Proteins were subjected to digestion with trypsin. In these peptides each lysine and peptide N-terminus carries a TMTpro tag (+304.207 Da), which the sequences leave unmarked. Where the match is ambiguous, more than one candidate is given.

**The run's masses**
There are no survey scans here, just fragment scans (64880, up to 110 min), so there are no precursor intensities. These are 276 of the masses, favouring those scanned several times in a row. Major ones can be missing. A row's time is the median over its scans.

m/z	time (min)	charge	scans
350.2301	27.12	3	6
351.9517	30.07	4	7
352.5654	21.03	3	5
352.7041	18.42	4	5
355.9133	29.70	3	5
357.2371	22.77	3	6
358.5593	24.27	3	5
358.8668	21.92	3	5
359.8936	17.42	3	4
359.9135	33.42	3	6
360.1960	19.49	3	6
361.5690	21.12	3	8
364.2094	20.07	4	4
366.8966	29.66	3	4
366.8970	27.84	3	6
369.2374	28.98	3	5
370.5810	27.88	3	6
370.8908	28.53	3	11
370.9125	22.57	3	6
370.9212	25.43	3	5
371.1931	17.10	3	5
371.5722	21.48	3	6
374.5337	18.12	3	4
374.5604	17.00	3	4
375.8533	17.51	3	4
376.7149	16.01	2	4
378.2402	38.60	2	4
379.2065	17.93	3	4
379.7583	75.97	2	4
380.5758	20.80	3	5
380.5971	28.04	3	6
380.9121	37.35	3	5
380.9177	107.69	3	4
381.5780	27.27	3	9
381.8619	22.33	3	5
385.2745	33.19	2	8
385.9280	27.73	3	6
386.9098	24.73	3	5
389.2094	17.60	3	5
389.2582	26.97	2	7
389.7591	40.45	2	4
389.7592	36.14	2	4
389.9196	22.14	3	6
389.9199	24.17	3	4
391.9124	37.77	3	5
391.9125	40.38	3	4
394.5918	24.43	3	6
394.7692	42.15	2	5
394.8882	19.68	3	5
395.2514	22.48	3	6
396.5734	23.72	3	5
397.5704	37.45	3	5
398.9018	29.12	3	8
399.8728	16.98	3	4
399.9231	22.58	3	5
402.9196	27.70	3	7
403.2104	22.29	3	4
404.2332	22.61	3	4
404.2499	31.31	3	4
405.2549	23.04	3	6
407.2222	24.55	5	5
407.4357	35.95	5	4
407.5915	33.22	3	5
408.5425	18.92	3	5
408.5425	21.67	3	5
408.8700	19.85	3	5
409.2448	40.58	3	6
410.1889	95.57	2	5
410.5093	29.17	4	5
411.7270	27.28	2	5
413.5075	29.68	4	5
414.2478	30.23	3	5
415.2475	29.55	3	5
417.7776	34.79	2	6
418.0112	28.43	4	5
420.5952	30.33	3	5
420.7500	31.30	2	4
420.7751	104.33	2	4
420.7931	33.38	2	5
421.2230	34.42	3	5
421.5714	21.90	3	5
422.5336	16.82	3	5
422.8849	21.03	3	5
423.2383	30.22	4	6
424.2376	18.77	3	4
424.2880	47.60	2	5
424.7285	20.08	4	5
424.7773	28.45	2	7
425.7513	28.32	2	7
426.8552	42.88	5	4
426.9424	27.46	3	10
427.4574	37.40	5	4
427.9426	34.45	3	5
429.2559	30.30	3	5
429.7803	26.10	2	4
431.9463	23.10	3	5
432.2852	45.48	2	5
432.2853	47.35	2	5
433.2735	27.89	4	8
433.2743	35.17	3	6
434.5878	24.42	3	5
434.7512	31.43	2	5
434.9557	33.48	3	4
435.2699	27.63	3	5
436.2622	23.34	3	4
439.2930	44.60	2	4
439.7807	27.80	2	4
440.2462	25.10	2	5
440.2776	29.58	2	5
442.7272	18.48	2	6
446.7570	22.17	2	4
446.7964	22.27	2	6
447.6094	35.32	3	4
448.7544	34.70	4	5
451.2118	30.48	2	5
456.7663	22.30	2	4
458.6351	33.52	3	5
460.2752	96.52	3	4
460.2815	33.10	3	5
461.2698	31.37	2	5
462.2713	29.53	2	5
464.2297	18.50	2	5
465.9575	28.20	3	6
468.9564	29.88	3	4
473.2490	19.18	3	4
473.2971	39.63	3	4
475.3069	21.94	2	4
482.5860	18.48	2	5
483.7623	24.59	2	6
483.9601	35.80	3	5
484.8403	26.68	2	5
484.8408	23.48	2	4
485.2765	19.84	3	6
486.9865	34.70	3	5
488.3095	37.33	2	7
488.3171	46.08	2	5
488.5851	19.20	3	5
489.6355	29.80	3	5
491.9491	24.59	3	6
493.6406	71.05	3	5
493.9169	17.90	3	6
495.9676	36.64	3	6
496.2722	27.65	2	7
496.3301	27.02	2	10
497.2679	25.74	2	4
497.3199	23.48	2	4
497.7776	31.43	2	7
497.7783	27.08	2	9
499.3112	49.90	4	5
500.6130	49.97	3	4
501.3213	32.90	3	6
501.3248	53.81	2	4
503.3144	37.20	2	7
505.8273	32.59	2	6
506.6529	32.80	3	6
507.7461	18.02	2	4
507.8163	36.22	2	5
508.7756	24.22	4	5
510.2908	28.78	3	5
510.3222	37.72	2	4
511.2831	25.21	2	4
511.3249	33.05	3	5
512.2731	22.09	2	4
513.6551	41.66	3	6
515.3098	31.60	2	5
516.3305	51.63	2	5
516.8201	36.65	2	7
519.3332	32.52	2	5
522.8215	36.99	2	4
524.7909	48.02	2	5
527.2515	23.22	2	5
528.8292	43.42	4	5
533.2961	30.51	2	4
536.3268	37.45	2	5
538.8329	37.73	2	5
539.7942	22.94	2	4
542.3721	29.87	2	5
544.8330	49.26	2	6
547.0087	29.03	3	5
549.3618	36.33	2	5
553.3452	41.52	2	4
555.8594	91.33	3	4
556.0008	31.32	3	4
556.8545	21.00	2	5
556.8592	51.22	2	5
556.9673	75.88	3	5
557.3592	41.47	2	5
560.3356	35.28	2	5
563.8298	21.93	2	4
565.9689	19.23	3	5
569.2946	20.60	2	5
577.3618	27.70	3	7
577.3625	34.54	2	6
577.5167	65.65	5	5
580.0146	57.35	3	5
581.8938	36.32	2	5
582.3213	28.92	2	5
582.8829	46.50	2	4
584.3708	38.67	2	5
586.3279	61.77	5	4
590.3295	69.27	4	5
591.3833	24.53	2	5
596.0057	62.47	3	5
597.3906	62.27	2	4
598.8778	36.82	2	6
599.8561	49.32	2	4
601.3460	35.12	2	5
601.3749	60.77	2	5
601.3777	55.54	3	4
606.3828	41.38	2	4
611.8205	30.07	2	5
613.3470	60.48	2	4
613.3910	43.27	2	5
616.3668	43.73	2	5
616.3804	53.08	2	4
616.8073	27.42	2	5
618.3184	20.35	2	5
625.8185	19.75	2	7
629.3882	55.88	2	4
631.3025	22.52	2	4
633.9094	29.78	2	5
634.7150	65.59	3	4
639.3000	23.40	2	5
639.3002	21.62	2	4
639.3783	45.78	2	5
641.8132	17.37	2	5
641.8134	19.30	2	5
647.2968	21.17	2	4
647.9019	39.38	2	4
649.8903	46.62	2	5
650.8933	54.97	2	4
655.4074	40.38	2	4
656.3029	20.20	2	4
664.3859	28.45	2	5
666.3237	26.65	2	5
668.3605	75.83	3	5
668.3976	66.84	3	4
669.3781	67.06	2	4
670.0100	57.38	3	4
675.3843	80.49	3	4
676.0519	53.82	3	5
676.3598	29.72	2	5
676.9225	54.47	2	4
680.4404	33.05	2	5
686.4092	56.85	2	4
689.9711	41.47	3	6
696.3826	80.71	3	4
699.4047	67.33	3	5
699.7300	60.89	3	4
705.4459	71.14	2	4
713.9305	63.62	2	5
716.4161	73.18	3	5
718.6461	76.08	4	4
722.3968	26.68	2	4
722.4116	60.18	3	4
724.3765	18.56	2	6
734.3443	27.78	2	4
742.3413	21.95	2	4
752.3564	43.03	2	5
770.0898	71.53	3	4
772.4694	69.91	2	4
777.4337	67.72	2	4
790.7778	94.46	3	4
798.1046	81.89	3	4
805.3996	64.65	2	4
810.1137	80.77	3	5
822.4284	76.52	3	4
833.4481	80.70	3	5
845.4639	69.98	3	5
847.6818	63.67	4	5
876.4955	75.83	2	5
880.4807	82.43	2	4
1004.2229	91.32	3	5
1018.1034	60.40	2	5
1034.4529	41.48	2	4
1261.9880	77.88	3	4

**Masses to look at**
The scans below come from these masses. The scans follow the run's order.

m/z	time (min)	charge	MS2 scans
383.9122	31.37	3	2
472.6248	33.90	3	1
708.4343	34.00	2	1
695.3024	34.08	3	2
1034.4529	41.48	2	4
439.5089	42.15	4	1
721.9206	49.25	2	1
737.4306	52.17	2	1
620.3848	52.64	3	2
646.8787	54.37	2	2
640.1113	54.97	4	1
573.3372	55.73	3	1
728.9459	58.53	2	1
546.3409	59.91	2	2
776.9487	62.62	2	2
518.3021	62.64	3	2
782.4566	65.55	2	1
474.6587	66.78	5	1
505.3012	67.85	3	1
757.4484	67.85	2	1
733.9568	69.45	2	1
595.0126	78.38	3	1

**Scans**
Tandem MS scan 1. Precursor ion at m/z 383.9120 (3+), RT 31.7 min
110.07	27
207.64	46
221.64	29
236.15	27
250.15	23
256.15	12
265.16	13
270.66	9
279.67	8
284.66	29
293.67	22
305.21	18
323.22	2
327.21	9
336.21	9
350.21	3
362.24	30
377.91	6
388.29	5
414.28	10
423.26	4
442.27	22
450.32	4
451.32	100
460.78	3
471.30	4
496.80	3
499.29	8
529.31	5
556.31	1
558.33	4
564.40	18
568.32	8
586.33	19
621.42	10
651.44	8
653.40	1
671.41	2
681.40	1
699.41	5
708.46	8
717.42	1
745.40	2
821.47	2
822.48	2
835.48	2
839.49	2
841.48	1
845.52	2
Rank 1: no reliable match

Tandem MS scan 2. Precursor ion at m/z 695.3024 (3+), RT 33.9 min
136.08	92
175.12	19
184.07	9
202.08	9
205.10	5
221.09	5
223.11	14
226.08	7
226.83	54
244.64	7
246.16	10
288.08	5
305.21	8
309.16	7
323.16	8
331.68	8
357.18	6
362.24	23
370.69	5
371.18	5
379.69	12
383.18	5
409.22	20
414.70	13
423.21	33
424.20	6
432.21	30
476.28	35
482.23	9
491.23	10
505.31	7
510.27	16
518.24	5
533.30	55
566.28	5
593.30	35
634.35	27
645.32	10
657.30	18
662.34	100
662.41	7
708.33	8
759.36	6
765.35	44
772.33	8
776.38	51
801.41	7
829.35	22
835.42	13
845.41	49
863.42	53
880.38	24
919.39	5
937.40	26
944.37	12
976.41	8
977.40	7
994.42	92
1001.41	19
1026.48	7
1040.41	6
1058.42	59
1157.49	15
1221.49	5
Rank 1: GNGENSYGGN[Deamidated]GDM[Oxidation]TYAR
Reliability: very strong, 99%
Peak identities: {"y1": 175.12, "y2": 246.16, "y3": 409.22, "y4": 510.27, "y5": 657.30, "y6": 772.33, "y7": 829.35, "y8": 944.37, "y9": 1001.41, "y10": 1058.42, "y11": 1221.49, "b1": 362.24, "b2": 476.28, "b3": 533.30, "b4": 662.34, "b5": 776.38, "b6": 863.42, "b7": 1026.48, "y5-CH4SO": 593.30, "y6-CH4SO": 708.33, "y7-CH4SO": 765.35, "y8-CH4SO": 880.38, "y9-CH4SO": 937.40, "y10-CH4SO": 994.42, "y10-H2O": 1040.41, "y11-CH4SO": 1157.49, "b4-NH3": 645.32, "b5-NH3": 759.36, "b6-H2O": 845.41, "a3": 505.31, "a4": 634.35, "a6": 835.42, "int NS-H2O": 184.07, "int NS": 202.08, "int YG": 221.09, "int N[Deamidated]GD": 288.08, "Y immonium": 136.08, "intact tag": 305.21}

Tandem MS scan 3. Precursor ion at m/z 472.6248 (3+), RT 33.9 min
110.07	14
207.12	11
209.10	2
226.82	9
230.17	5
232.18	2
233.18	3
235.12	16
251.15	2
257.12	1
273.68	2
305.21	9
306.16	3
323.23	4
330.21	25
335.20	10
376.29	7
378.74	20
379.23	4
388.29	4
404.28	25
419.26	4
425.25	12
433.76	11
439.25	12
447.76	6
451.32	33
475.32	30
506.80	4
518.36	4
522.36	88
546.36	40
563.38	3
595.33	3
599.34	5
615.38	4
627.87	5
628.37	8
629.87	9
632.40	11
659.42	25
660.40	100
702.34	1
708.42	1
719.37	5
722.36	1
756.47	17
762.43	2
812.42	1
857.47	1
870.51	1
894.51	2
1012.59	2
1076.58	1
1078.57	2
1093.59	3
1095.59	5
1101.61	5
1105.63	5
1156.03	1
Rank 1: VAANPHAK
Reliability: very strong, 99%
Peak identities: {"y1": 451.32, "y2": 522.36, "y3": 659.42, "y3++": 330.21, "y4": 756.47, "y4++": 378.74, "y5": 870.51, "y7": 1012.59, "y7++": 506.80, "b1": 404.28, "b2": 475.32, "b3": 546.36, "b4": 660.40, "b6": 894.51, "b6++": 447.76, "b6-NH3++": 439.25, "a1": 376.29, "a3": 518.36, "a4": 632.40, "int PH-CO": 207.12, "int HA": 209.10, "int PH": 235.12, "int AAN": 257.12, "int PHA": 306.16, "H immonium": 110.07, "intact tag": 305.21}

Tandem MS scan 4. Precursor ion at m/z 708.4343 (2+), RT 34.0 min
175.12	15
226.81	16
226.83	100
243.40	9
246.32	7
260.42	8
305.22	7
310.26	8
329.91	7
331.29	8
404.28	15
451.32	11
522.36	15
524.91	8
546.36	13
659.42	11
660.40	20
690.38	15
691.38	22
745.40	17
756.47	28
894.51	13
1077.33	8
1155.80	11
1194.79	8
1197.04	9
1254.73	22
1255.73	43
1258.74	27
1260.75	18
Same neutral mass as scan 3, in a different charge state and at about the same time. Recurring here: that scan's b1, b3, b4, b6, y1, y2, y3 and y4.
Rank 1: VAANPHAK
Reliability: very strong, 99%
Peak identities: {"y1": 451.32, "y2": 522.36, "y3": 659.42, "y4": 756.47, "b1": 404.28, "b3": 546.36, "b4": 660.40, "b6": 894.51, "intact tag": 305.22}

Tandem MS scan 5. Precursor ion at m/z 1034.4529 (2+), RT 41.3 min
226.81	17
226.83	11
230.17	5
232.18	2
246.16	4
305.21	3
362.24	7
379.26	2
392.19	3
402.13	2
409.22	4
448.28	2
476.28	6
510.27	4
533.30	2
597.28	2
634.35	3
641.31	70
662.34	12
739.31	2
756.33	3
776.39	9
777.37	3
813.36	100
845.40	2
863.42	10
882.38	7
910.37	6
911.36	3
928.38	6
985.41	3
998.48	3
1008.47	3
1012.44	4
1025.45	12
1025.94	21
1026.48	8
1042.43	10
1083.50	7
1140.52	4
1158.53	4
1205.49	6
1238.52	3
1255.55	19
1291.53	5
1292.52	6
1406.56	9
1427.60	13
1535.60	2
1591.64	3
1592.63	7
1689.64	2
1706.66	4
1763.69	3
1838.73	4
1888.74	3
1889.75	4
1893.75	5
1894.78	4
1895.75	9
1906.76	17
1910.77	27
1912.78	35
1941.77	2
Compared with scan 2, this peptide measures about 15.99 Da lighter. The peaks in common include scan 2's b3, b4, b5, b6, b7, y2, y3 and y4. Shifted by that mass: that scan's y5 to 641.31, y6 to 756.33, y7 to 813.36, y8 to 928.38, y9 to 985.41.
Rank 1: GNGENSYGGN[Deamidated]GDMTYAR
Reliability: very strong, 99%
Peak identities: {"y2": 246.16, "y3": 409.22, "y4": 510.27, "y5": 641.31, "y6": 756.33, "y7": 813.36, "y8": 928.38, "y9": 985.41, "y10": 1042.43, "y11": 1205.49, "y12": 1292.52, "y13": 1406.56, "y14": 1535.60, "y15": 1592.63, "y16": 1706.66, "b1": 362.24, "b2": 476.28, "b3": 533.30, "b4": 662.34, "b5": 776.39, "b6": 863.42, "b7": 1026.48, "b8": 1083.50, "b9": 1140.52, "b10": 1255.55, "b12": 1427.60, "y3-NH3": 392.19, "y6-NH3": 739.31, "y8-H2O": 910.37, "y8-NH3": 911.36, "y16-NH3": 1689.64, "b6-H2O": 845.40, "b7-H2O": 1008.47, "b10-NH3": 1238.52, "a2": 448.28, "a4": 634.35, "a7": 998.48, "p-H2O++": 1025.45, "p-NH3++": 1025.94, "intact tag": 305.21}

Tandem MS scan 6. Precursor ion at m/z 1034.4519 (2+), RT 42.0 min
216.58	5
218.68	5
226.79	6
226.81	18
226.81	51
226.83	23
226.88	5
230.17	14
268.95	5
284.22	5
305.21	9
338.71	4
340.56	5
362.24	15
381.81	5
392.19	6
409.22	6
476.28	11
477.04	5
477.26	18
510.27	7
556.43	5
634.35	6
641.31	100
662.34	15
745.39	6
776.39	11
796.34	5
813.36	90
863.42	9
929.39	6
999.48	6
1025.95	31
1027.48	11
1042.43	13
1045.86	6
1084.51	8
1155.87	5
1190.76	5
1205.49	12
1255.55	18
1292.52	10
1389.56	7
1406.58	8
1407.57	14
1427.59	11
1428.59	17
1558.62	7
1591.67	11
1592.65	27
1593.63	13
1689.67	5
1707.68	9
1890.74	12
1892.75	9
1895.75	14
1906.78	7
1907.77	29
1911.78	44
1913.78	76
The same precursor as scan 5. The peaks in common include scan 5's y3, y4, y5, y7, y10, y11, y12 and y13.
Rank 1: GNGENSYGGN[Deamidated]GDMTYAR
Reliability: very strong, 99%
Peak identities: {"y3": 409.22, "y4": 510.27, "y5": 641.31, "y7": 813.36, "y10": 1042.43, "y11": 1205.49, "y12": 1292.52, "y13": 1406.58, "b1": 362.24, "b2": 476.28, "b4": 662.34, "b5": 776.39, "b6": 863.42, "b10": 1255.55, "b12": 1427.59, "b13": 1558.62, "y3-NH3": 392.19, "y7-NH3": 796.34, "a4": 634.35, "p-NH3++": 1025.95, "intact tag": 305.21, "b12 13C": 1428.59}

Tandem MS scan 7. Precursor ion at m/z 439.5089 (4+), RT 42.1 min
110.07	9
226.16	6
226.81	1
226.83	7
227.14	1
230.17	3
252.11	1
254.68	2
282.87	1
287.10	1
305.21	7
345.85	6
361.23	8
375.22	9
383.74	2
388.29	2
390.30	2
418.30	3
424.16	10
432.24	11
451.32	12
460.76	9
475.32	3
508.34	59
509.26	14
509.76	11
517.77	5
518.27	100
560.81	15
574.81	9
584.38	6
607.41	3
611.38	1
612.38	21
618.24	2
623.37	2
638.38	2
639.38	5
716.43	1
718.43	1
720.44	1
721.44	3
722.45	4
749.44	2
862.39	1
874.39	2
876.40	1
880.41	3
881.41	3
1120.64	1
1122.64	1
Rank 1: IGHHNGDIVGK
Reliability: very strong, 99%
Peak identities: {"y1": 451.32, "y1++": 226.16, "y2": 508.34, "y2++": 254.68, "y3": 607.41, "b1": 418.30, "b2": 475.32, "b3": 612.38, "b4": 749.44, "b4++": 375.22, "b5++": 432.24, "b6++": 460.76, "b7++": 518.27, "b7+++": 345.85, "b8++": 574.81, "b7-H2O++": 509.26, "b7-NH3++": 509.76, "a1": 390.30, "a3": 584.38, "a4": 721.44, "int HN": 252.11, "int NGD": 287.10, "int HNGD": 424.16, "H immonium": 110.07, "intact tag": 305.21}

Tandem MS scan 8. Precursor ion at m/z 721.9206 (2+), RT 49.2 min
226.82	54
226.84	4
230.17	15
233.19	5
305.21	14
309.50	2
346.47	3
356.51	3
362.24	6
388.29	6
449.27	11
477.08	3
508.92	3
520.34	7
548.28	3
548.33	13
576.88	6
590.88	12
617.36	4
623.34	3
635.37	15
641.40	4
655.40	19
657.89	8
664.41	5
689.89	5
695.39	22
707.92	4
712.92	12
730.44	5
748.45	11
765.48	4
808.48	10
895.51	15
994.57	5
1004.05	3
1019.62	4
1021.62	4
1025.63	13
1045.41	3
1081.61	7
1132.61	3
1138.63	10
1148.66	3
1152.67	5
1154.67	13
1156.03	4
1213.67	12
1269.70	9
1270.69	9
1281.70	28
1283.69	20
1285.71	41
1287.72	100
Rank 1: GSVSLKED
Reliability: very strong, 99%
Peak identities: {"y3": 695.39, "y4": 808.48, "y5": 895.51, "y6": 994.57, "y7": 1081.61, "b1": 362.24, "b2": 449.27, "b3": 548.33, "b4": 635.37, "b5": 748.45, "b6++": 590.88, "b7++": 655.40, "b4-H2O": 617.36, "b5-H2O": 730.44, "a3": 520.34, "p-H2O++": 712.92, "intact tag": 305.21}

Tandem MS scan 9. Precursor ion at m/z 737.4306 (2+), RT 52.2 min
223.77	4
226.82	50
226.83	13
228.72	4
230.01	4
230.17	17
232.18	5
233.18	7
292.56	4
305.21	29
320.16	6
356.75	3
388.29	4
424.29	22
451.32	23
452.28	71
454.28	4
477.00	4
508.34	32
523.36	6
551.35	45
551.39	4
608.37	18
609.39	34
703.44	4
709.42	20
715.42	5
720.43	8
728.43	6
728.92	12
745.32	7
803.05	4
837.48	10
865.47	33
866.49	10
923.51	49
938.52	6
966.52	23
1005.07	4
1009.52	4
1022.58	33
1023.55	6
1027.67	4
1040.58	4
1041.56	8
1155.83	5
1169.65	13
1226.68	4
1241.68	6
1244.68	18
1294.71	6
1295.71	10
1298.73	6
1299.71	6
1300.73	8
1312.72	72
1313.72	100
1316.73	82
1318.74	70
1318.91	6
Rank 1: FVGEQTGK
Reliability: very strong, 99%
Peak identities: {"y1": 451.32, "y2": 508.34, "y3": 609.39, "y5": 866.49, "y6": 923.51, "y7": 1022.58, "b1": 452.28, "b2": 551.35, "b3": 608.37, "b5": 865.47, "b6": 966.52, "b7": 1023.55, "a1": 424.29, "a2": 523.36, "a5": 837.48, "a6": 938.52, "p-H2O++": 728.43, "p-NH3++": 728.92, "intact tag": 305.21}

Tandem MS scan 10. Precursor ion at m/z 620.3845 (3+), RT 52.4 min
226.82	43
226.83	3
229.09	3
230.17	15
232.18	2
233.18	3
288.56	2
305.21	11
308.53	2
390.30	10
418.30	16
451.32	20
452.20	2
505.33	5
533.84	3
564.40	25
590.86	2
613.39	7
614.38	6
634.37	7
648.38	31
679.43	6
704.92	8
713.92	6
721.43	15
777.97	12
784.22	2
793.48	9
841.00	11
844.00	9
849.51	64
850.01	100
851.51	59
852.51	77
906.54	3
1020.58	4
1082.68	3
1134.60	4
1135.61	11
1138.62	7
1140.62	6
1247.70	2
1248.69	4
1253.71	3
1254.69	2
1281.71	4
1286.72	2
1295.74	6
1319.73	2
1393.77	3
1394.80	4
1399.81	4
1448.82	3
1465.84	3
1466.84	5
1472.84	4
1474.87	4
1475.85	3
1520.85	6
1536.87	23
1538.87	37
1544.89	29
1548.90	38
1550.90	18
Rank 1: LSEKNDLK
Reliability: very strong, 99%
Peak identities: {"y1": 451.32, "y2": 564.40, "y3": 679.43, "y4": 793.48, "y5++": 613.39, "y7++": 721.43, "b1": 418.30, "b2": 505.33, "b3": 634.37, "b4++": 533.84, "b5++": 590.86, "b6": 1295.74, "b6++": 648.38, "b7++": 704.92, "a1": 390.30, "p-H2O+++": 614.38, "intact tag": 305.21}

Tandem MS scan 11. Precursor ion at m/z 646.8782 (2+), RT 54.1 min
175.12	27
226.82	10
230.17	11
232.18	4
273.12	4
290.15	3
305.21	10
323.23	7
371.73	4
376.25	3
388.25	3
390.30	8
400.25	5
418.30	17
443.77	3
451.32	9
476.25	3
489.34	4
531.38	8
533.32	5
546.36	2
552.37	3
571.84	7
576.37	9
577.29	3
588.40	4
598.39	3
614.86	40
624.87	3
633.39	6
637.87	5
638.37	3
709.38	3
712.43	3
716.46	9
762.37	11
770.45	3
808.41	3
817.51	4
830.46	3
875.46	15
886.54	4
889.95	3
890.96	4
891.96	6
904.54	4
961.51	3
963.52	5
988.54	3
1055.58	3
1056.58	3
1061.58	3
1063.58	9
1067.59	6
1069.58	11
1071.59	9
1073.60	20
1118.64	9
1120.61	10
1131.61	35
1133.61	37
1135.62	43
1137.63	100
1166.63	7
Rank 1: LLGQTSVDR
Reliability: very strong, 99%
Peak identities: {"y1": 175.12, "y2": 290.15, "y4": 476.25, "y5": 577.29, "y7": 762.37, "y8": 875.46, "b1": 418.30, "b2": 531.38, "b3": 588.40, "b4": 716.46, "b5": 817.51, "b6": 904.54, "b8": 1118.64, "y2-NH3": 273.12, "b6-H2O": 886.54, "a1": 390.30, "p-H2O++": 637.87, "p-NH3++": 638.37, "intact tag": 305.21}
Likely co-fragmented peptide: LQSHLPQDYTK/3 at m/z 646.70, with y1 451.32, b2 546.36, y2 552.37, b3 633.39, b4 770.45, y4 830.46, y6 1055.58

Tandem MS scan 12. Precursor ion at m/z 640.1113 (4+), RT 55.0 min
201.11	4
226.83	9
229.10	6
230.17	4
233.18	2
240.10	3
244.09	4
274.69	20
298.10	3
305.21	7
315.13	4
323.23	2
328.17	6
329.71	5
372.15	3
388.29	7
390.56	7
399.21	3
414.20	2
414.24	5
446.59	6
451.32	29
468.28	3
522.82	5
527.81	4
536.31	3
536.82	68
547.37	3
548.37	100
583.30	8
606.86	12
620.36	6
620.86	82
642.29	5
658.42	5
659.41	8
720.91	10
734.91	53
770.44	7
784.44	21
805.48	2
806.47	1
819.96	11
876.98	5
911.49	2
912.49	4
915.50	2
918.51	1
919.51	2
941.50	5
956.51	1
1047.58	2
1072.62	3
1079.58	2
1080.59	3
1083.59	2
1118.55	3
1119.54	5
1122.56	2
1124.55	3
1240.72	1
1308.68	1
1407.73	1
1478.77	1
Rank 1: DNFKPEAVWGADAPK
Reliability: weak, 50%
Peak identities: {"y1": 451.32, "y2": 548.37, "y2++": 274.69, "y5": 805.48, "b10++": 876.98, "int GAD": 244.09, "int GADA": 315.13, "int KPE": 659.41, "intact tag": 305.21}

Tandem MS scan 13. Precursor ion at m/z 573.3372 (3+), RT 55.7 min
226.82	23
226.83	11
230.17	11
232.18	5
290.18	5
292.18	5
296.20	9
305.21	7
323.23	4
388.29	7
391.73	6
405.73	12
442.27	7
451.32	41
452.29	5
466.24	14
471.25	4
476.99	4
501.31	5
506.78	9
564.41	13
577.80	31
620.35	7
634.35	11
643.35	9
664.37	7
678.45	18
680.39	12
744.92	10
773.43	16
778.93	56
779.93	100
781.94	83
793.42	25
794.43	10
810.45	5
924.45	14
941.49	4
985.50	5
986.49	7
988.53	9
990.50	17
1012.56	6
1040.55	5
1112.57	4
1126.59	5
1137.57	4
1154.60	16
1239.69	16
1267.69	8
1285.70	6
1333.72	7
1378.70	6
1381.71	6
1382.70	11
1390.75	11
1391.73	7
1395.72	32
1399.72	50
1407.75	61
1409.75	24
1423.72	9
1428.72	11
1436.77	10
Rank 1: GRYEMVNIK
Reliability: strong, 95%
Peak identities: {"y1": 451.32, "y2": 564.41, "y3": 678.45, "b4": 810.45, "b4++": 405.73, "b5": 941.49, "b5++": 471.25, "b6": 1040.55, "b7": 1154.60, "b7++": 577.80, "b8": 1267.69, "b8++": 634.35, "b2-NH3": 501.31, "b3-NH3": 664.37, "b4-NH3": 793.42, "b5-NH3": 924.45, "b7-NH3": 1137.57, "a6": 1012.56, "a8": 1239.69, "intact tag": 305.21}

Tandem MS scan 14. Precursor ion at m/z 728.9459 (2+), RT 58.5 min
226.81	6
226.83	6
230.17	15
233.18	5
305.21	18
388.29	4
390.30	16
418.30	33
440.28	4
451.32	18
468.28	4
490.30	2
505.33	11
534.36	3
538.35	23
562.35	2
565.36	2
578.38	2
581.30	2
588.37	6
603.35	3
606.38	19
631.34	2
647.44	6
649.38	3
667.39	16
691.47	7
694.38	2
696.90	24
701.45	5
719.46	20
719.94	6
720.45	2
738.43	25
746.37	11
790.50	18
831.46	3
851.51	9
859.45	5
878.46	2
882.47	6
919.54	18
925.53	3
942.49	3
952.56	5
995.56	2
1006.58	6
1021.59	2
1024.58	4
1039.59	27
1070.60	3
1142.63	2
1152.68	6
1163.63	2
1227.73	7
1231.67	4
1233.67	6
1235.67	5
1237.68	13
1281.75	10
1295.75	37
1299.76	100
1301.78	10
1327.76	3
Rank 1: LIASTESK
Reliability: weak, 40%
Peak identities: {"y1": 451.32, "y2": 538.35, "y3": 667.39, "y7": 1039.59, "b1": 418.30, "b5": 790.50, "b6": 919.54, "b7": 1006.58, "y3-H2O": 649.38, "y7-H2O": 1021.59, "a1": 390.30, "p-H2O++": 719.94, "intact tag": 305.21}

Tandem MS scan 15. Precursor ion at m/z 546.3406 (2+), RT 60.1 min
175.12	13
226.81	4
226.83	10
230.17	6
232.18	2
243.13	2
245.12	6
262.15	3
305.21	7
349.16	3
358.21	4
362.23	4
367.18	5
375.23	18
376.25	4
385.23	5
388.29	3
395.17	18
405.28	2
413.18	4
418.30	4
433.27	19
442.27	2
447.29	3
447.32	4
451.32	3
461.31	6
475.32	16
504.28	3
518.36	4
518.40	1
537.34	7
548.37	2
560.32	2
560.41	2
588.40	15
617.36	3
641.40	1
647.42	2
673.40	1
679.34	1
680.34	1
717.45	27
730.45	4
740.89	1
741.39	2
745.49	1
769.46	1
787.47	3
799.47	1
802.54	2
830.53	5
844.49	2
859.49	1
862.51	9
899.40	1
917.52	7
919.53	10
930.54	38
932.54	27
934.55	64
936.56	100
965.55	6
Rank 1: GIIELSR
Reliability: weak, 50%
Other candidates: GILELSR (weak, 50%)
Peak identities (top candidate): {"y1": 175.12, "y2": 262.15, "y3": 375.23, "y4": 504.28, "y5": 617.36, "y6": 730.45, "b1": 362.23, "b2": 475.32, "b3": 588.40, "b4": 717.45, "b5": 830.53, "y2-NH3": 245.12, "y3-NH3": 358.21, "a2": 447.32, "a3": 560.41, "a5": 802.54, "p-H2O++": 537.34, "intact tag": 305.21}

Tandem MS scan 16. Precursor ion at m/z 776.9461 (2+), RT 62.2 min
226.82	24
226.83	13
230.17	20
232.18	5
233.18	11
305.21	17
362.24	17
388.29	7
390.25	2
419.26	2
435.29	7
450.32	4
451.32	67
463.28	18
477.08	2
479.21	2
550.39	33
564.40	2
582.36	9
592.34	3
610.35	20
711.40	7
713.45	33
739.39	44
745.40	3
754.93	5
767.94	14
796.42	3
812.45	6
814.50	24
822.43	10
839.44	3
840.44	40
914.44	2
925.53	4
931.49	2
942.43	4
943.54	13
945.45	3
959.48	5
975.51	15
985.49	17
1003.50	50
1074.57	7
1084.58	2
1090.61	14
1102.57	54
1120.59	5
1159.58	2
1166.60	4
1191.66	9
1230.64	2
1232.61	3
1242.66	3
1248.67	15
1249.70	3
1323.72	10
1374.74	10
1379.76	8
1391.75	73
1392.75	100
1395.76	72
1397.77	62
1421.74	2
Rank 1: GTFETYVK
Reliability: very strong, 99%
Peak identities: {"y1": 451.32, "y2": 550.39, "y3": 713.45, "y4": 814.50, "y5": 943.54, "y6": 1090.61, "y7": 1191.66, "b1": 362.24, "b2": 463.28, "b3": 610.35, "b4": 739.39, "b5": 840.44, "b6": 1003.50, "b7": 1102.57, "y5-H2O": 925.53, "b3-H2O": 592.34, "b5-H2O": 822.43, "b6-H2O": 985.49, "a2": 435.29, "a3": 582.36, "a4": 711.40, "a5": 812.45, "a6": 975.51, "a7": 1074.57, "p-H2O++": 767.94, "int TFET": 479.21, "intact tag": 305.21}

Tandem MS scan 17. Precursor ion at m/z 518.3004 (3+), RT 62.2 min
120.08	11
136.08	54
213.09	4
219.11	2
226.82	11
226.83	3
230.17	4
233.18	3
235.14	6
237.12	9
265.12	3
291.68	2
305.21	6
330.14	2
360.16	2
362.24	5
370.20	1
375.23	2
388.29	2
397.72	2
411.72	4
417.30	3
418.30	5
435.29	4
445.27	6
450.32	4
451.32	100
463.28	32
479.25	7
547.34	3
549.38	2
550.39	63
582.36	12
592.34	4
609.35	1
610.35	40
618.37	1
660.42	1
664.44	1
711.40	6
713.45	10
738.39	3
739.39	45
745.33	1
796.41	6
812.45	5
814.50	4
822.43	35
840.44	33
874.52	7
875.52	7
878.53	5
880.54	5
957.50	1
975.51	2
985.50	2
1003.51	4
Same neutral mass as scan 16, in a different charge state and at about the same time. Shared peaks include that scan's b3, b4, b5, b6, y1, y2, y3 and y4.
Rank 1: GTFETYVK
Reliability: very strong, 99%
Peak identities: {"y1": 451.32, "y2": 550.39, "y3": 713.45, "y4": 814.50, "b1": 362.24, "b2": 463.28, "b3": 610.35, "b4": 739.39, "b5": 840.44, "b6": 1003.51, "b2-H2O": 445.27, "b3-H2O": 592.34, "b5-H2O": 822.43, "b6-H2O": 985.50, "a2": 435.29, "a3": 582.36, "a4": 711.40, "a5": 812.45, "a6": 975.51, "int TY-CO": 237.12, "int TY": 265.12, "F immonium": 120.08, "Y immonium": 136.08, "intact tag": 305.21}

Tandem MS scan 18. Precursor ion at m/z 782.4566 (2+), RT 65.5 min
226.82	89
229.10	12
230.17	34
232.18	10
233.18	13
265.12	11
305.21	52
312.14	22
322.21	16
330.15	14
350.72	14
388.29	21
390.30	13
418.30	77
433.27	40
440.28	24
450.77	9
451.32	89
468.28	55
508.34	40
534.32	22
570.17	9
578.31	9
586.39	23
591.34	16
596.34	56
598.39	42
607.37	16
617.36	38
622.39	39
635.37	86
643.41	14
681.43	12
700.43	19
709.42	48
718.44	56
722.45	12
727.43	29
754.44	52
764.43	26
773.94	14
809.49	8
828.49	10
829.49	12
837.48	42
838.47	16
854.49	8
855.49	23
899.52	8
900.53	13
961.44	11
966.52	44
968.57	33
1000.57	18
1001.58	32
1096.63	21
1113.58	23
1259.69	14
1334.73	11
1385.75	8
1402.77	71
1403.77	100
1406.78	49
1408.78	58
Rank 1: YQLQEFK
Reliability: very strong, 99%
Peak identities: {"y1": 451.32, "y2": 598.39, "y3": 727.43, "y4": 855.49, "y5": 968.57, "y6": 1096.63, "b1": 468.28, "b2": 596.34, "b3": 709.42, "b4": 837.48, "b5": 966.52, "b6": 1113.58, "y4-NH3": 838.47, "a1": 440.28, "a3": 681.43, "p-NH3++": 773.94, "intact tag": 305.21}
Likely co-fragmented peptide: LPAGGQATPMTYEVNGK/3 at m/z 781.43, with y2 508.34, b3 586.39, y3 622.39, b4 643.41, b5 700.43, b6 828.49, b7 899.52, b8 1000.57

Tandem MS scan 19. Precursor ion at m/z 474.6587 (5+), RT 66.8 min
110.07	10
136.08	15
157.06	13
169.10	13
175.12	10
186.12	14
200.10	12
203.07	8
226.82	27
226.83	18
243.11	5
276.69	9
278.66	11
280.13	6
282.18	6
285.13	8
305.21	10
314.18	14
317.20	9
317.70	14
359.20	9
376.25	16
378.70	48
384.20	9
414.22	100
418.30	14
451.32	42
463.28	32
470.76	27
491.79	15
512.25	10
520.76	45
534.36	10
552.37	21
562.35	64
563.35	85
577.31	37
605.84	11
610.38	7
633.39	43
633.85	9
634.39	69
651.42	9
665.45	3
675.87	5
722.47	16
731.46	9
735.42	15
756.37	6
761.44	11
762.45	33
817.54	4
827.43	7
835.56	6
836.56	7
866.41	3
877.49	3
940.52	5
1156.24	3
Rank 1: HNAEALYILSGIRDEAHR
Reliability: very strong, 99%
Peak identities: {"y1": 175.12, "y4": 512.25, "y9++": 520.76, "y10++": 577.31, "y11++": 633.85, "b2++": 278.66, "b3++": 314.18, "b4++": 378.70, "b5": 827.43, "b5++": 414.22, "b6": 940.52, "b6++": 470.76, "H immonium": 110.07, "Y immonium": 136.08, "intact tag": 305.21}

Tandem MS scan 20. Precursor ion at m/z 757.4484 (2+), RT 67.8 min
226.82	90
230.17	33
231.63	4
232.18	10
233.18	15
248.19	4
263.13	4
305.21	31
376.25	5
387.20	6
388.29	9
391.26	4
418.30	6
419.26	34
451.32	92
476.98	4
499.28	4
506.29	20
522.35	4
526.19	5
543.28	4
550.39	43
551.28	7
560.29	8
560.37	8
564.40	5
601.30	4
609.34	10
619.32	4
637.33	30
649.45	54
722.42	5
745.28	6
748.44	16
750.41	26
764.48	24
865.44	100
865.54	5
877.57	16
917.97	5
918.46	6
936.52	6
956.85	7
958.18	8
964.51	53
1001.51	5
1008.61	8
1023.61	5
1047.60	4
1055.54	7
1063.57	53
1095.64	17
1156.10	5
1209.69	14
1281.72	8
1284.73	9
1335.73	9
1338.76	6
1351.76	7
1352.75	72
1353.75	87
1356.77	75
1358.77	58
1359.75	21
Rank 1: NSMLDVVK
Reliability: very strong, 99%
Peak identities: {"y1": 451.32, "y2": 550.39, "y3": 649.45, "y4": 764.48, "y5": 877.57, "y6": 1008.61, "y7": 1095.64, "b1": 419.26, "b2": 506.29, "b3": 637.33, "b4": 750.41, "b5": 865.44, "b6": 964.51, "b7": 1063.57, "b3-H2O": 619.32, "a1": 391.26, "a3": 609.34, "a6": 936.52, "p-H2O++": 748.44, "intact tag": 305.21}

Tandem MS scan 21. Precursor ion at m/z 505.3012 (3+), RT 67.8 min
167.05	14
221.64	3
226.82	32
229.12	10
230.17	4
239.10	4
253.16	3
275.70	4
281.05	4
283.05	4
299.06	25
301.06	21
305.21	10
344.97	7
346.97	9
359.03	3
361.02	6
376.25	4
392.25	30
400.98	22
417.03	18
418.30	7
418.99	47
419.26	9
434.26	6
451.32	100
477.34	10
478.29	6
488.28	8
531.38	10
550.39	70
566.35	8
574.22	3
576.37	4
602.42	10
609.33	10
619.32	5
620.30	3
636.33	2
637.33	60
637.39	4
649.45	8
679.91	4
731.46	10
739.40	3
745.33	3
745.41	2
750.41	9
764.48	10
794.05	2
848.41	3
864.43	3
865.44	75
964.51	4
Same neutral mass as scan 20, at another charge and at about the same time. Recurring here: scan 20's b3, b4, b5, b6, y1, y2, y3 and y4.
Rank 1: NSMLDVVK
Reliability: very strong, 99%
Peak identities: {"y1": 451.32, "y2": 550.39, "y2++": 275.70, "y3": 649.45, "y4": 764.48, "b1": 419.26, "b3": 637.33, "b4": 750.41, "b5": 865.44, "b6": 964.51, "b2-H2O": 488.28, "b3-H2O": 619.32, "b3-NH3": 620.30, "b5-NH3": 848.41, "a2": 478.29, "a3": 609.33, "int LD": 229.12, "intact tag": 305.21}

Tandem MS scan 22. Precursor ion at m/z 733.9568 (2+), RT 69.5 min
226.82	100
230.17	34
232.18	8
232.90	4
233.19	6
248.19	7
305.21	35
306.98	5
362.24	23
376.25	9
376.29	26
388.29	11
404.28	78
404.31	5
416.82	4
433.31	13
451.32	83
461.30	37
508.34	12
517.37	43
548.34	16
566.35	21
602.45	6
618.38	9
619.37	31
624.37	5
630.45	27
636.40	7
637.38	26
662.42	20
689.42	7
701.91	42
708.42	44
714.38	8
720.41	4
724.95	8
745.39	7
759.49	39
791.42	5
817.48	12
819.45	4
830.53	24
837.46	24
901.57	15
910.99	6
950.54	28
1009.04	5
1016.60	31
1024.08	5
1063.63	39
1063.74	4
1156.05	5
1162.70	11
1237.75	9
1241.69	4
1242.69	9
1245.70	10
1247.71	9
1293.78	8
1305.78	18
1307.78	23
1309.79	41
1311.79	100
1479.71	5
Rank 1: VLLEAADK
Reliability: very strong, 99%
Peak identities: {"y1": 451.32, "y2": 566.35, "y3": 637.38, "y4": 708.42, "y5": 837.46, "y6": 950.54, "y7": 1063.63, "b1": 404.28, "b2": 517.37, "b3": 630.45, "b4": 759.49, "b5": 830.53, "b6": 901.57, "b7": 1016.60, "y1-H2O": 433.31, "y2-H2O": 548.34, "y3-H2O": 619.37, "y5-H2O": 819.45, "a1": 376.29, "a3": 602.45, "p-H2O++": 724.95, "intact tag": 305.21}

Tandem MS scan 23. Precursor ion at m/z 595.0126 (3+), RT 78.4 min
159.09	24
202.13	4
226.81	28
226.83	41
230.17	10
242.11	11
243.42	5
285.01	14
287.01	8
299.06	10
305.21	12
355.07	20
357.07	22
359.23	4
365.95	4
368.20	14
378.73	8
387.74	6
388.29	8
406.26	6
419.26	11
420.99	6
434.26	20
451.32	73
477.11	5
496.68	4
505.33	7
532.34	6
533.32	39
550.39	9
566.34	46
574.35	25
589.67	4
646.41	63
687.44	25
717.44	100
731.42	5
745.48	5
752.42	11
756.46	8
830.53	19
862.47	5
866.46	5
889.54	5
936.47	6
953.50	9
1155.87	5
Rank 1: EVLAISNWDK
Reliability: very strong, 99%
Peak identities: {"y1": 451.32, "y2": 566.34, "y3": 752.42, "y4": 866.46, "y5": 953.50, "b1": 434.26, "b2": 533.32, "b3": 646.41, "b4": 717.44, "b5": 830.53, "y3-NH3++": 368.20, "y5-NH3": 936.47, "a1": 406.26, "a2": 505.33, "W immonium": 159.09, "intact tag": 305.21}

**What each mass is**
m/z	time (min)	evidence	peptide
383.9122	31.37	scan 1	not assigned
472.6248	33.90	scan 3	VAANPHAK
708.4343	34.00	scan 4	VAANPHAK
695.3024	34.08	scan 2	GNGENSYGGN[Deamidated]GDM[Oxidation]TYAR
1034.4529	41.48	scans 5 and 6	GNGENSYGGN[Deamidated]GDMTYAR
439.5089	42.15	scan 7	IGHHNGDIVGK
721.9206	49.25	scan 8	GSVSLKED
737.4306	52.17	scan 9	FVGEQTGK
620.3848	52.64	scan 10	LSEKNDLK
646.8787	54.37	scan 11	LLGQTSVDR
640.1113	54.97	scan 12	DNFKPEAVWGADAPK (only a guess)
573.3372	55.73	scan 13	GRYEMVNIK
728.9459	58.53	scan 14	LIASTESK (only a guess)
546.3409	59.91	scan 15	GIIELSR (I or L uncertain)
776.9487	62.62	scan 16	GTFETYVK
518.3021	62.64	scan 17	GTFETYVK
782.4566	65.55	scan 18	YQLQEFK
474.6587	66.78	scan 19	HNAEALYILSGIRDEAHR
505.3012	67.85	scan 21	NSMLDVVK
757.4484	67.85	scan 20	NSMLDVVK
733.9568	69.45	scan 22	VLLEAADK
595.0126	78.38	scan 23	EVLAISNWDK